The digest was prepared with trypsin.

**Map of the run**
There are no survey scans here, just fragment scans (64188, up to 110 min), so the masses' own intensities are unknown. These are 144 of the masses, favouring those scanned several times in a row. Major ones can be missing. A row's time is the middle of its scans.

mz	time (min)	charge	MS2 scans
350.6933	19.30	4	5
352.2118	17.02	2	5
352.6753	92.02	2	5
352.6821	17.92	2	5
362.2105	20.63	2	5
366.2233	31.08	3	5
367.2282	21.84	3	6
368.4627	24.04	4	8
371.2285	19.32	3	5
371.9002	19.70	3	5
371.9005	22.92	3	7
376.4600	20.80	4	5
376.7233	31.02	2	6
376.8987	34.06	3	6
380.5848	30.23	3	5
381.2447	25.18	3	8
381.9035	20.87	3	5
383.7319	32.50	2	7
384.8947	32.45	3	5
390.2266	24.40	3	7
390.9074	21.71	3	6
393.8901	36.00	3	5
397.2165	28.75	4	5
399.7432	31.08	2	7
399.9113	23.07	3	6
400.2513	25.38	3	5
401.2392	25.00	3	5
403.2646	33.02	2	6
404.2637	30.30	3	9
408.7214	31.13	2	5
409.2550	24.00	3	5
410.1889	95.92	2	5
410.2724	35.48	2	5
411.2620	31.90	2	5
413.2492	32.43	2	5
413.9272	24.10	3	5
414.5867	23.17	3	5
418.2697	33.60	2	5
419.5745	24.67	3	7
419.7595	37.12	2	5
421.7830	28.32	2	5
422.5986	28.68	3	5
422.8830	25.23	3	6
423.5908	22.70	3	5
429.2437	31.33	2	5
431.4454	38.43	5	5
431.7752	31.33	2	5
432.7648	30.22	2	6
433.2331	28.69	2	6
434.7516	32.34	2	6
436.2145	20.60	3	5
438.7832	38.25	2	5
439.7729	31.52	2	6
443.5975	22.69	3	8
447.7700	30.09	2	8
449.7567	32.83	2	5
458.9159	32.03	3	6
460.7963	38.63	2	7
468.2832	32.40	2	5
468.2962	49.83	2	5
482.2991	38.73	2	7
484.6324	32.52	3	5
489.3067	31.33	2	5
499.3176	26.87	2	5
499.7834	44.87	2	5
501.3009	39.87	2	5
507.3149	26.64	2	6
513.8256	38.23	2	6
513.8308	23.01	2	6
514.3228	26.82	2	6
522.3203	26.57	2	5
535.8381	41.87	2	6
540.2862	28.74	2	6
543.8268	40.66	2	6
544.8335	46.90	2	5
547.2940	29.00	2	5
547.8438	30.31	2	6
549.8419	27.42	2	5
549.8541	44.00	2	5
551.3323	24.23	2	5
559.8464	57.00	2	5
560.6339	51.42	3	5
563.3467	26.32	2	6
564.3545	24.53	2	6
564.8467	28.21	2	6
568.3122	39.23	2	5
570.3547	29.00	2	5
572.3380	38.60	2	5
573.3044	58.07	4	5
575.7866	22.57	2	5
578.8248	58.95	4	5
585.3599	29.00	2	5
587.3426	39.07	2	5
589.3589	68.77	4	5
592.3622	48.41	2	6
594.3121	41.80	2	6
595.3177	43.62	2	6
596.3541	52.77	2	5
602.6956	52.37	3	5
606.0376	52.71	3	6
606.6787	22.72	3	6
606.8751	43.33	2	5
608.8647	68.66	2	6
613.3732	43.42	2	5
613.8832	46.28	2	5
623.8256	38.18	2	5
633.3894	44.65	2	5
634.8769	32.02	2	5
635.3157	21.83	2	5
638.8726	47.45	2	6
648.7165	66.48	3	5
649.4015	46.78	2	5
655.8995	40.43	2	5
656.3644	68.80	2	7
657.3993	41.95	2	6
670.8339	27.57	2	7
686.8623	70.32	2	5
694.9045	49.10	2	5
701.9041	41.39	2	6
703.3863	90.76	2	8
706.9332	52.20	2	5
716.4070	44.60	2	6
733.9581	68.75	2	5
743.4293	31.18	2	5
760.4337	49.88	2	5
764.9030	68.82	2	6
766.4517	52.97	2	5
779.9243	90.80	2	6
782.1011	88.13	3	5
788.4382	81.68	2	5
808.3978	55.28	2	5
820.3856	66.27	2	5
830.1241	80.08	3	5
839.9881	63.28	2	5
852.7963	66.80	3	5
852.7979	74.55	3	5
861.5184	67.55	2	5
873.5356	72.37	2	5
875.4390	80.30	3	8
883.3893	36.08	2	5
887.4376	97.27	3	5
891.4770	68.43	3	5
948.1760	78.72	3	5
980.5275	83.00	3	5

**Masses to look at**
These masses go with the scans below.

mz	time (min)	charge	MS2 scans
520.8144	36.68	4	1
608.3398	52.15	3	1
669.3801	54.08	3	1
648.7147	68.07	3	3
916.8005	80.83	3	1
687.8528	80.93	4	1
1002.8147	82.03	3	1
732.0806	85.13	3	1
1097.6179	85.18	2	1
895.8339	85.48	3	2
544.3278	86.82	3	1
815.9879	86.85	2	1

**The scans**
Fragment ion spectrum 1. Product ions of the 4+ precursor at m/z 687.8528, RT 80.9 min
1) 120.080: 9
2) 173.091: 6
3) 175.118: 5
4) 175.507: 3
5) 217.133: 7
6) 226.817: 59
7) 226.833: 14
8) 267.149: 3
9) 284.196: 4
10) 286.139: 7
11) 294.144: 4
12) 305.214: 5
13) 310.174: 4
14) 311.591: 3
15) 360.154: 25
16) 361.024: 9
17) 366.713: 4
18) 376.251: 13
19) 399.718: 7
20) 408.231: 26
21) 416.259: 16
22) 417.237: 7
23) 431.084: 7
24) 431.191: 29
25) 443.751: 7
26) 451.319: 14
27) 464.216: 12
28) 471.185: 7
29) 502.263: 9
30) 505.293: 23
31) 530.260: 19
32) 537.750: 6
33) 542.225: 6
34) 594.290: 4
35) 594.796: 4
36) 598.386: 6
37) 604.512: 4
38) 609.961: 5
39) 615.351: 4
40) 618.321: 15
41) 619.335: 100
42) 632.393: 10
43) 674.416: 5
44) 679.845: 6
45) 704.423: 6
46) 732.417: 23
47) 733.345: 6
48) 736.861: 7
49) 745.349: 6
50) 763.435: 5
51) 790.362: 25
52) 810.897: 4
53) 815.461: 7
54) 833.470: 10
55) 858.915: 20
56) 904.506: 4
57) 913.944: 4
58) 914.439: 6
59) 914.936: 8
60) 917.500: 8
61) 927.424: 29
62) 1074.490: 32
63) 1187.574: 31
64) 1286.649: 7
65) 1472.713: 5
Peptide: [TMTpro]-AENITAQPFDAVIFHGDSDQLR (0.99)
Assigned peaks:
mz,ion
175.118,y1
416.259,y3
618.321,y5
733.345,y6
790.362,y7
927.424,y8
464.216,y8^2
1074.490,y9
537.750,y9^2
1187.574,y10
594.290,y10^2
1286.649,y11
1472.713,y13
736.861,y13^2
858.915,y15^2
376.251,b1
505.293,b2
619.335,b3
732.417,b4
833.470,b5
904.506,b6
913.944,y16-18^2
914.439,y16-17^2
815.461,b5-18
704.423,a4
173.091,TA internal
284.196,AVI internal
286.139,DAV internal
360.154,PFD internal
431.191,PFDA internal
530.260,PFDAV internal
120.080,imm F
305.214,intact tag
594.796,y10^2 M+1
914.936,y16-17^2 M+1

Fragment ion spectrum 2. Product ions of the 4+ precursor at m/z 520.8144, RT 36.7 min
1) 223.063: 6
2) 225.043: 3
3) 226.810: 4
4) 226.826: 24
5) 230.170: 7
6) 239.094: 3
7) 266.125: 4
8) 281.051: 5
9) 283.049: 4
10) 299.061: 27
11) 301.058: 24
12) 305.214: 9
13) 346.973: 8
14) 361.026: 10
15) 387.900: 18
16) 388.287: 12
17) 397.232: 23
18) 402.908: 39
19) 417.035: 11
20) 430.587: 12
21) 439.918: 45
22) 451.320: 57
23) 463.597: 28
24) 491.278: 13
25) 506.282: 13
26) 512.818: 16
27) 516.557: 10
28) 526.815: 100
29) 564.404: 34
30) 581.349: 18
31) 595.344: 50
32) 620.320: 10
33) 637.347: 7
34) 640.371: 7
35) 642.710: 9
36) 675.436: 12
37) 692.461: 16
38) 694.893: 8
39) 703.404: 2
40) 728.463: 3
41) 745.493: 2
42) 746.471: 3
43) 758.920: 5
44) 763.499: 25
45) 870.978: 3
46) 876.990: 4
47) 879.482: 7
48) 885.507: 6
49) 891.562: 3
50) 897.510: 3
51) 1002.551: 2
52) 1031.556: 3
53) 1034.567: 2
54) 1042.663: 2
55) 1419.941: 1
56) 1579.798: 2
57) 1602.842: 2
Peptide: [TMTpro]-GEEK[TMTpro]HQAQIK[TMTpro] (0.99)
Assigned peaks:
mz,ion
451.320,y1
564.404,y2
692.461,y3
763.499,y4
891.562,y5
491.278,b2
620.320,b3
526.815,b4^2
595.344,b5^2
397.232,b5^3
439.918,b6^3
694.893,b7^2
463.597,b7^3
758.920,b8^2
506.282,b8^3
675.436,y3-17
745.493,y4-18
746.471,y4-17
516.557,precursor-17^4
266.125,HQ internal
305.214,intact tag

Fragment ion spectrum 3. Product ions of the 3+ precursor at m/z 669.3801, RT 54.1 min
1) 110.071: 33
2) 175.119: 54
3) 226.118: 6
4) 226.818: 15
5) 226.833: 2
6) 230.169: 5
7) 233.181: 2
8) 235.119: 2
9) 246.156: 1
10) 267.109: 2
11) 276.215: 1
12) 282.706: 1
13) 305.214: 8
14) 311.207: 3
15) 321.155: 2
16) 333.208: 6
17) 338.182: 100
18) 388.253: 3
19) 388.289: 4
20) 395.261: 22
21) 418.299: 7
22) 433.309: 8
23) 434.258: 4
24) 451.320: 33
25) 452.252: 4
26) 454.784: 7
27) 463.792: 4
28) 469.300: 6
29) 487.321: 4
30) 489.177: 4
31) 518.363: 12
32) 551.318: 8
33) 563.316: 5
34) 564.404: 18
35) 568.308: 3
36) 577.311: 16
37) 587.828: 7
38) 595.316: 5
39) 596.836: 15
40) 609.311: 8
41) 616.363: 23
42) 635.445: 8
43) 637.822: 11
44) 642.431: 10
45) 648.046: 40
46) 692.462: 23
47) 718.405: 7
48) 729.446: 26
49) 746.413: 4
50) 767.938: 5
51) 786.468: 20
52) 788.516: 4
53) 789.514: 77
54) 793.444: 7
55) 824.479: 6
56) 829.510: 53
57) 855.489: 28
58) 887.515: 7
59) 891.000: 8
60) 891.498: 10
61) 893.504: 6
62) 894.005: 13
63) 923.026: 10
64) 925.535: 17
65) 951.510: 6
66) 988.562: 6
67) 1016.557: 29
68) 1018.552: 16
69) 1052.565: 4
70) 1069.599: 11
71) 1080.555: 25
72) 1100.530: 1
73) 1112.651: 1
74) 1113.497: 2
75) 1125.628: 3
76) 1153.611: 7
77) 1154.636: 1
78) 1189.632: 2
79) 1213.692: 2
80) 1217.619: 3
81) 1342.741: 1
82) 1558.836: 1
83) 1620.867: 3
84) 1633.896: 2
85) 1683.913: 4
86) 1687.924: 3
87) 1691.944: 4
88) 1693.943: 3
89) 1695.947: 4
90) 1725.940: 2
Peptide: [TMTpro]-M[Oxidation]VLETGEHPGALK[TMTpro] (0.99)
Assigned peaks:
mz,ion
451.320,y1
564.404,y2
282.706,y2^2
635.445,y3
692.462,y4
789.514,y5
395.261,y5^2
463.792,y6^2
1213.692,y9
452.252,b1
551.318,b2
793.444,b4
951.510,b6
1080.555,b7
1217.619,b8
609.311,b8^2
433.309,y1-18
487.321,b2-64
729.446,b4-64
887.515,b6-64
1016.557,b7-64
1153.611,b8-64
1052.565,a7
648.046,precursor-64^3
226.118,PGA internal
110.071,imm H
305.214,intact tag

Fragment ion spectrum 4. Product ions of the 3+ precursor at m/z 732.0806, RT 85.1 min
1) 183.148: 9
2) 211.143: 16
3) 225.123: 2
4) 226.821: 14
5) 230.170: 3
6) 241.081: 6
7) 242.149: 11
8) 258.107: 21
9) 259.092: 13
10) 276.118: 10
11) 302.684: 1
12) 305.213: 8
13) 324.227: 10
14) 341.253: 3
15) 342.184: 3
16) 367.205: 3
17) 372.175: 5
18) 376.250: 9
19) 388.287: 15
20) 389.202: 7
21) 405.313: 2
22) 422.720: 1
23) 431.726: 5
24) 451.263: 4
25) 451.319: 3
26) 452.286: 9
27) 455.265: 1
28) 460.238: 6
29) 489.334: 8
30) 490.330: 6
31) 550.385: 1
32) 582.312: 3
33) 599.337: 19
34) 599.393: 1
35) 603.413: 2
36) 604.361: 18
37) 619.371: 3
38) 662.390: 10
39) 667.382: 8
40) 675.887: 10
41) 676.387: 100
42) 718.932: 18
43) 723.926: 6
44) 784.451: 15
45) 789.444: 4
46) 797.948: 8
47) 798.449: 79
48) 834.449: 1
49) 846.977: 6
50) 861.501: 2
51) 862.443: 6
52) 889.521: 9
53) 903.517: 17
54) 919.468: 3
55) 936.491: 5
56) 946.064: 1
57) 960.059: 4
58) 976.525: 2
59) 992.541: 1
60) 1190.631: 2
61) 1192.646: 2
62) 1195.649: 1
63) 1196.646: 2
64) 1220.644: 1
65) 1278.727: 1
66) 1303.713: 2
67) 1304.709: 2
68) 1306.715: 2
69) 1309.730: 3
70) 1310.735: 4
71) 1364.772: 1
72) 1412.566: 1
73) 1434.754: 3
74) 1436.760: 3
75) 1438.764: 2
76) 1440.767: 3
Peptide: [TMTpro]-ALDEEGK[TMTpro]LMPLLQE (0.99)
Assigned peaks:
mz,ion
276.118,y2
389.202,y3
599.337,y5
376.250,b1
489.334,b2
604.361,b3
862.443,b5
919.468,b6
676.387,b7^2
798.449,b9^2
846.977,b10^2
903.517,b11^2
960.059,b12^2
258.107,y2-18
259.092,y2-17
372.175,y3-17
582.312,y5-17
667.382,b7-18^2
723.926,b8-18^2
789.444,b9-18^2
834.449,a5
183.148,PL-28 internal
211.143,PL internal
242.149,LQ internal
324.227,PLL internal
342.184,LMP internal
452.286,PLLQ internal
455.265,LMPL internal
490.330,GK[TMTpro] internal
603.413,GK[TMTpro]L internal
619.371,EGK[TMTpro] internal
305.213,intact tag

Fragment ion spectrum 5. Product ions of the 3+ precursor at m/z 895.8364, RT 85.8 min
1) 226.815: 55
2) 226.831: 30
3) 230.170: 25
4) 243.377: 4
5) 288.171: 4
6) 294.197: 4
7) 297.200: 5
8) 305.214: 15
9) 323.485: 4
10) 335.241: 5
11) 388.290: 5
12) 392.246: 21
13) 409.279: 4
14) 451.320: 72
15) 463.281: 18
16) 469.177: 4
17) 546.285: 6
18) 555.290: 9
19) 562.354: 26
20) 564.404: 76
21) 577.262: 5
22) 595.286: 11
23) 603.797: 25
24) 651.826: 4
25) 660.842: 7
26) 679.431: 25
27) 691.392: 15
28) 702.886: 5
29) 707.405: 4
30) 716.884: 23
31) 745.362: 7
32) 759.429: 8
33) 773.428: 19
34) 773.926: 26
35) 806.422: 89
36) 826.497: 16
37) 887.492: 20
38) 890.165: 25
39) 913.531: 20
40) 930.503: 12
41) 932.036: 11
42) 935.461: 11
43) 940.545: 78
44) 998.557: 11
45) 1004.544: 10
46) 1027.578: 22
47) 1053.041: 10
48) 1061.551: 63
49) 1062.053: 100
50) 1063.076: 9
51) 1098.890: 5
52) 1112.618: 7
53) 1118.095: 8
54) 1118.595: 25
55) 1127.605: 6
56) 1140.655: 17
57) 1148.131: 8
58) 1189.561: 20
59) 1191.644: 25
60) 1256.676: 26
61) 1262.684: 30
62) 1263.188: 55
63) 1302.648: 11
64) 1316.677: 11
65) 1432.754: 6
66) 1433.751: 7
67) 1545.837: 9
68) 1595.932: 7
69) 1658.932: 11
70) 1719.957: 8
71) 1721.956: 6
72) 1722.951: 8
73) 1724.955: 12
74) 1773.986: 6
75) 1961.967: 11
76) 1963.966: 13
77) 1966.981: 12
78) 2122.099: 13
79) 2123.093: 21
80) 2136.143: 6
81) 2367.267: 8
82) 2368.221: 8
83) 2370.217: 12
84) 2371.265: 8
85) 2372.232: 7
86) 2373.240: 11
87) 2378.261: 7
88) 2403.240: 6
Peptide: [TMTpro]-SAVEDERDIILLNSFDIK[TMTpro] (0.99)
Assigned peaks:
mz,ion
451.320,y1
564.404,y2
679.431,y3
826.497,y4
913.531,y5
1027.578,y6
1140.655,y7
940.545,y13^2
392.246,b1
463.281,b2
562.354,b3
691.392,b4
806.422,b5
935.461,b6
546.285,b7^2
603.797,b8^2
1432.754,b10
716.884,b10^2
1545.837,b11
773.428,b11^2
1658.932,b12
930.503,b14^2
2122.099,b16
1061.551,b16^2
1118.095,b17^2
932.036,y13-17^2
1189.561,b8-17
595.286,b8-17^2
1302.648,b9-17
651.826,b9-17^2
1053.041,b16-17^2
890.165,precursor-17^3
305.214,intact tag
773.926,b11^2 M+1
1062.053,b16^2 M+1
1433.751,b10 M+1
2123.093,b16 M+1

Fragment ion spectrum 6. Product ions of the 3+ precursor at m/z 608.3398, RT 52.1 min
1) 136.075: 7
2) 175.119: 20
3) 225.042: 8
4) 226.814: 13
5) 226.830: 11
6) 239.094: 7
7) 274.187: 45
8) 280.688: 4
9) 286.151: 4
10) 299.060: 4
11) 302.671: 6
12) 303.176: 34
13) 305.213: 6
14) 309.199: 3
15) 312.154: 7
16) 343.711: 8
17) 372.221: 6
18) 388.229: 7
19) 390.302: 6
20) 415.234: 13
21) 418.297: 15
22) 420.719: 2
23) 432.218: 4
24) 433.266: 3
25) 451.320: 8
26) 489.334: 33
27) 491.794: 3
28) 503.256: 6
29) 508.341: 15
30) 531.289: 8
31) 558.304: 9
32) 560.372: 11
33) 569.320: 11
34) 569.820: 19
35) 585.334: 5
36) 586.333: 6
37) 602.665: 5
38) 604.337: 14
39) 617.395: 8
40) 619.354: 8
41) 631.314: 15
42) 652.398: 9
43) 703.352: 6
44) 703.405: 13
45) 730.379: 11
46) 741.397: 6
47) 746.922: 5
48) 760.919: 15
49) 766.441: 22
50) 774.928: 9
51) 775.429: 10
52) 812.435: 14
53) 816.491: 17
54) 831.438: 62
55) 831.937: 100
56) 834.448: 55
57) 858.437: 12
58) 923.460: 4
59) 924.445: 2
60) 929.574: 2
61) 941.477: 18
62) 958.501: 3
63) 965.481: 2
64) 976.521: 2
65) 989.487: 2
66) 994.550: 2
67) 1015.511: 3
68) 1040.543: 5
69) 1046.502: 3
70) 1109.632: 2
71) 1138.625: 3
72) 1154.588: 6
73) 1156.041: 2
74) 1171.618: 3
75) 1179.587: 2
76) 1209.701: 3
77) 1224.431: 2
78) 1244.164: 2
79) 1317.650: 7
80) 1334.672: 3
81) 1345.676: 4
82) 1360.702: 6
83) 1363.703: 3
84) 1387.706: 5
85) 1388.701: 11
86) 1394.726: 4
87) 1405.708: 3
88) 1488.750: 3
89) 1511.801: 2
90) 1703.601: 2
Peptide: [TMTpro]-IAYNVEAARVEQR (0.99)
Assigned peaks:
mz,ion
175.119,y1
303.176,y2
432.218,y3
531.289,y4
415.234,y7^2
958.501,y8
1171.618,y10
1334.672,y11
1405.708,y12
703.352,y12^2
418.297,b1
489.334,b2
652.398,b3
766.441,b4
994.550,b6
760.919,b11^2
286.151,y2-17
741.397,y6-17
812.435,y7-17
941.477,y8-17
1040.543,y9-17
1154.588,y10-17
1317.650,y11-17
1387.706,y12-18
1388.701,y12-17
390.302,a1
602.665,precursor-17^3
136.075,imm Y
305.213,intact tag

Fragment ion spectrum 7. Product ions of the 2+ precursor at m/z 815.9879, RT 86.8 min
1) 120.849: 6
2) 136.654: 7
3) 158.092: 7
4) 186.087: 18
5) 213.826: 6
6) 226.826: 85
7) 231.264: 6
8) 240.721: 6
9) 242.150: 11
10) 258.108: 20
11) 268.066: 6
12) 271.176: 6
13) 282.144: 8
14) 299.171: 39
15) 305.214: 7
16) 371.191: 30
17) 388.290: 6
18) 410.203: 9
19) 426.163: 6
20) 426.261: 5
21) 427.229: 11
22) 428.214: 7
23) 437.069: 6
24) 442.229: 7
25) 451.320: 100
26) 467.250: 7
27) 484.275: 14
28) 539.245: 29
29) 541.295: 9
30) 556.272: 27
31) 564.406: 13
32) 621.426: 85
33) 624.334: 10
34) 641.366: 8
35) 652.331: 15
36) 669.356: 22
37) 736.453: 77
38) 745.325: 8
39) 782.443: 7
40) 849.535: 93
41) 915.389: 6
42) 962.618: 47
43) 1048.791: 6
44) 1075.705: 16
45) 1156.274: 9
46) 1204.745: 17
Peptide: NALQELIIDGIK[TMTpro] (0.99)
Assigned peaks:
mz,ion
451.320,y1
564.406,y2
621.426,y3
736.453,y4
849.535,y5
962.618,y6
1075.705,y7
1204.745,y8
186.087,b2
299.171,b3
427.229,b4
556.272,b5
669.356,b6
782.443,b7
282.144,b3-17
410.203,b4-17
539.245,b5-17
652.331,b6-17
158.092,a2
271.176,a3
641.366,a6
242.150,LQ internal
258.108,QE internal
371.191,LQE internal
442.229,ALQE internal
484.275,LQEL internal
305.214,intact tag

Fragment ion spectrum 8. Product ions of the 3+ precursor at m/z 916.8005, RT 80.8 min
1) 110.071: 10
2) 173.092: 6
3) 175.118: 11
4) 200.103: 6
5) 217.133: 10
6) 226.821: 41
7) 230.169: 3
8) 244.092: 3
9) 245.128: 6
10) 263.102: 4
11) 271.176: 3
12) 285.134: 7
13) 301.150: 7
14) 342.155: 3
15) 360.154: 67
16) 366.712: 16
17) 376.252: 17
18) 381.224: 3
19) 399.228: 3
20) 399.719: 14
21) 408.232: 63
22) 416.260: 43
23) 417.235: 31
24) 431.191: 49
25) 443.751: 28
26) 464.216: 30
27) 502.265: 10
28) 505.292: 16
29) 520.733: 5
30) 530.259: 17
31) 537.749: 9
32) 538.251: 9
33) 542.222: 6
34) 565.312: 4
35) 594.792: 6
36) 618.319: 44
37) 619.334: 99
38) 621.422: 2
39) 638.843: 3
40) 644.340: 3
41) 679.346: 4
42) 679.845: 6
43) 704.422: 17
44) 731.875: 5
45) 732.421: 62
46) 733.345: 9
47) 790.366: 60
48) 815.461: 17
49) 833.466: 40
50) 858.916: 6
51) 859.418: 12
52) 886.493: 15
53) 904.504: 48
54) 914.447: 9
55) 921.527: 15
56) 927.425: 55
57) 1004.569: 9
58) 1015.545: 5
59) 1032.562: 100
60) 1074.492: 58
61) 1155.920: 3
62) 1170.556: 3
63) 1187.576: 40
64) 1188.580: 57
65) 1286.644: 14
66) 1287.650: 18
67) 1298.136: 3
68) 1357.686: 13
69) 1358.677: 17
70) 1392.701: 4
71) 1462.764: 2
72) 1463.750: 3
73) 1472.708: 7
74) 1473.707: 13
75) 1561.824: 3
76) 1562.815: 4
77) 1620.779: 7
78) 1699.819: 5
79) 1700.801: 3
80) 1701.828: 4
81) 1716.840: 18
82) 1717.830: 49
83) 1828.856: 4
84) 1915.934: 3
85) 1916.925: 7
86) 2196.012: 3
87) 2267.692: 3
Same neutral mass as scan 1, at another charge and at about the same time. The peaks in common include scan 1's y8, y8^2, y9, y9^2, y10, y11, y13 and y15^2.
Peptide: [TMTpro]-AENITAQPFDAVIFHGDSDQLR (0.99)
Assigned peaks:
mz,ion
175.118,y1
416.260,y3
618.319,y5
733.345,y6
790.366,y7
927.425,y8
464.216,y8^2
1074.492,y9
537.749,y9^2
1187.576,y10
1286.644,y11
1357.686,y12
679.346,y12^2
1472.708,y13
1716.840,y15
858.916,y15^2
1915.934,y17
376.252,b1
505.292,b2
619.334,b3
732.421,b4
833.466,b5
904.504,b6
1032.562,b7
1561.824,b12
1287.650,b21^2
271.176,y2-17
301.150,y5-17^2
1170.556,y10-17
815.461,b5-18
886.493,b6-18
704.422,a4
1004.569,a7
173.092,TA internal
200.103,AQ internal
217.133,PF-28 internal
244.092,EN internal
245.128,PF internal
263.102,FD internal
285.134,FH internal
342.155,FHG internal
360.154,PFD internal
431.191,PFDA internal
530.259,PFDAV internal
110.071,imm H
538.251,y9^2 M+1
1188.580,y10 M+1
1562.815,b12 M+1

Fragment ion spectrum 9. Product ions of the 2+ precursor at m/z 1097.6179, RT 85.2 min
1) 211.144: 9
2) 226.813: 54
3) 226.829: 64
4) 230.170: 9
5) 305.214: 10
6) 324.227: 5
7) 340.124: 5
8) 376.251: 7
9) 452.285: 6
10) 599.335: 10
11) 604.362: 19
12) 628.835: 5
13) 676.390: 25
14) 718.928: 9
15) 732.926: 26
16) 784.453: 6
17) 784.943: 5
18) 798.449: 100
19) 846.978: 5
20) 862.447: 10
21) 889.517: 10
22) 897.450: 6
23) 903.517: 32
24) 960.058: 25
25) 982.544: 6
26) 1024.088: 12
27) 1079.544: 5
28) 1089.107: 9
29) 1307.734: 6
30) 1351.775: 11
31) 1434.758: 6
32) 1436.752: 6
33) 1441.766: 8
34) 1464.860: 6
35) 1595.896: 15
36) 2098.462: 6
Same neutral mass as scan 4, in a different charge state and at about the same time. Recurring here: scan 4's b3, b5, b7^2, b9^2, b10^2, b11^2, b12^2 and y5.
Peptide: [TMTpro]-ALDEEGK[TMTpro]LMPLLQE (0.99)
Assigned peaks:
mz,ion
599.335,y5
376.251,b1
604.362,b3
862.447,b5
1351.775,b7
676.390,b7^2
1464.860,b8
732.926,b8^2
1595.896,b9
798.449,b9^2
846.978,b10^2
903.517,b11^2
960.058,b12^2
1024.088,b13^2
1089.107,precursor-17^2
211.144,PL internal
324.227,PLL internal
452.285,PLLQ internal
305.214,intact tag

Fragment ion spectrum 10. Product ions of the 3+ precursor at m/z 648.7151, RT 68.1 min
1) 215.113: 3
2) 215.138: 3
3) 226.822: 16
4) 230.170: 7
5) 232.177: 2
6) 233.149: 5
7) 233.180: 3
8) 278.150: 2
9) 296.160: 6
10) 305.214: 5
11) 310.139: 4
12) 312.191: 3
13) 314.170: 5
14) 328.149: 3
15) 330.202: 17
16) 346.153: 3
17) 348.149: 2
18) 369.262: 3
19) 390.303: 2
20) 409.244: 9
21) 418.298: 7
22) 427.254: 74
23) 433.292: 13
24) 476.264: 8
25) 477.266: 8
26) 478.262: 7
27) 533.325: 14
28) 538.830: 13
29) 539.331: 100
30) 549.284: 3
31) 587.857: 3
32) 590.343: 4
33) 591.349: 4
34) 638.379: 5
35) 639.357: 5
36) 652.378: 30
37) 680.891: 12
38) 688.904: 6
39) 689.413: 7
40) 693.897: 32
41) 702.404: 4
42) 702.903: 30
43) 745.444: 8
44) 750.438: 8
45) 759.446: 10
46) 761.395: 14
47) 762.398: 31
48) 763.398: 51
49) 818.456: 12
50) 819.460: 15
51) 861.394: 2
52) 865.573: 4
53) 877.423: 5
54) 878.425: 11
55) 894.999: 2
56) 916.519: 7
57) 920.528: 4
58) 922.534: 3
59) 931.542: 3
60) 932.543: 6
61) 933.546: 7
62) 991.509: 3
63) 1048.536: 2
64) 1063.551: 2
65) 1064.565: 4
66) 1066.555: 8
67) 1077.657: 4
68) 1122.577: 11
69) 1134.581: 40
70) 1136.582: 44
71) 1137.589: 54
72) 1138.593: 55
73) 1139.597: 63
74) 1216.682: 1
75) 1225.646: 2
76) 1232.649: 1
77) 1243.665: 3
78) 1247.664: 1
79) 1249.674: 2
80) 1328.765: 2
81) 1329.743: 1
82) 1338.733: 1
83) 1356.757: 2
Peptide: [TMTpro]-K[TMTpro]QPDPETLPPTL (0.99)
Assigned peaks:
mz,ion
233.149,y2
330.202,y3
427.254,y4
369.262,b1^2
865.573,b2
433.292,b2^2
1077.657,b4
539.331,b4^2
587.857,b5^2
652.378,b6^2
702.903,b7^2
759.446,b8^2
215.138,y2-18
312.191,y3-18
409.244,y4-18
693.897,b7-18^2
750.438,b8-18^2
278.150,PPT-18 internal
296.160,PPT internal
310.139,PDP internal
328.149,PET internal
305.214,intact tag

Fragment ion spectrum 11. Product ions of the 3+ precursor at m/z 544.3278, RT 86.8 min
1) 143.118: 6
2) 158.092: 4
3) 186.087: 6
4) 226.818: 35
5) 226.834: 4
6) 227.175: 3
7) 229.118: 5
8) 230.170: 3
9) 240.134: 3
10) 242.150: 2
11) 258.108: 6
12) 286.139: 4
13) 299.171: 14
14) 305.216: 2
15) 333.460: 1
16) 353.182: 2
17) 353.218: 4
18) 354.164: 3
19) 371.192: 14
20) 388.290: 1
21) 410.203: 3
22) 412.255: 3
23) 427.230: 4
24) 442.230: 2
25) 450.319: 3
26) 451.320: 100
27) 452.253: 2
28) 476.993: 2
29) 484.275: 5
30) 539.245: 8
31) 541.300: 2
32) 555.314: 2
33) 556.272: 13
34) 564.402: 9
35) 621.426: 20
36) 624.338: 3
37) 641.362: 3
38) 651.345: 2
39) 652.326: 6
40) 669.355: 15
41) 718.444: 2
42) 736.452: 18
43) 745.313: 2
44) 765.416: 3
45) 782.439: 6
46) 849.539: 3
Same neutral mass as scan 7, at another charge and at about the same time. Recurring here: that scan's b5, b6, b7, y1, y2, y3, y4 and y5.
Peptide: NALQELIIDGIK[TMTpro] (0.99)
Assigned peaks:
mz,ion
451.320,y1
564.402,y2
621.426,y3
736.452,y4
849.539,y5
186.087,b2
299.171,b3
427.230,b4
556.272,b5
669.355,b6
782.439,b7
718.444,y4-18
410.203,b4-17
539.245,b5-17
651.345,b6-18
652.326,b6-17
765.416,b7-17
158.092,a2
641.362,a6
227.175,LI internal
229.118,ID internal
242.150,LQ internal
258.108,QE internal
286.139,IDG internal
353.182,LQE-18 internal
371.192,LQE internal
442.230,ALQE internal
484.275,LQEL internal
305.216,intact tag

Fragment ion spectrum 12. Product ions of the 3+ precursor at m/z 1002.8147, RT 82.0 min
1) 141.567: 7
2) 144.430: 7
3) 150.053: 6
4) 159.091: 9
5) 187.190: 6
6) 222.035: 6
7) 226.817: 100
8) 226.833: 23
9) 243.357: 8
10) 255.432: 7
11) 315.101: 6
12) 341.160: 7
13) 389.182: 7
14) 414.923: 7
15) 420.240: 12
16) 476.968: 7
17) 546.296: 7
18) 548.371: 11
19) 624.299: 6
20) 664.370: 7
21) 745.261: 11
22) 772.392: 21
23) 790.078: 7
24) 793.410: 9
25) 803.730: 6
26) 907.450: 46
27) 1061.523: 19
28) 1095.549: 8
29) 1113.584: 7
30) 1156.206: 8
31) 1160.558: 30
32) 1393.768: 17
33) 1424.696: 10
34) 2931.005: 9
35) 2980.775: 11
Peptide: [TMTpro]-N[Deamidated]MLENPGWYTAYTPYQPEVSQGR (0.90)
Assigned peaks:
mz,ion
546.296,y5
772.392,y7
1160.558,y10
1424.696,y12
420.240,b1
664.370,b3
793.410,b4
907.450,b5
1061.523,b7
341.160,PGW internal
389.182,PYQ internal
159.091,imm W

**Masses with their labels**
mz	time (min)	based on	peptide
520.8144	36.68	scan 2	[TMTpro]-GEEK[TMTpro]HQAQIK[TMTpro]
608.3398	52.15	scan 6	[TMTpro]-IAYNVEAARVEQR
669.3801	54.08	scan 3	[TMTpro]-M[Oxidation]VLETGEHPGALK[TMTpro]
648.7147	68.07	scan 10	[TMTpro]-K[TMTpro]QPDPETLPPTL
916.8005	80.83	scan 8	[TMTpro]-AENITAQPFDAVIFHGDSDQLR
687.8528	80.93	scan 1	[TMTpro]-AENITAQPFDAVIFHGDSDQLR
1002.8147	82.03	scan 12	[TMTpro]-N[Deamidated]MLENPGWYTAYTPYQPEVSQGR
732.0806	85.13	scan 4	[TMTpro]-ALDEEGK[TMTpro]LMPLLQE
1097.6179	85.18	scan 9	[TMTpro]-ALDEEGK[TMTpro]LMPLLQE
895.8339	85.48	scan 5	[TMTpro]-SAVEDERDIILLNSFDIK[TMTpro]
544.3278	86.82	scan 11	NALQELIIDGIK[TMTpro]
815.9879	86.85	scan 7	NALQELIIDGIK[TMTpro]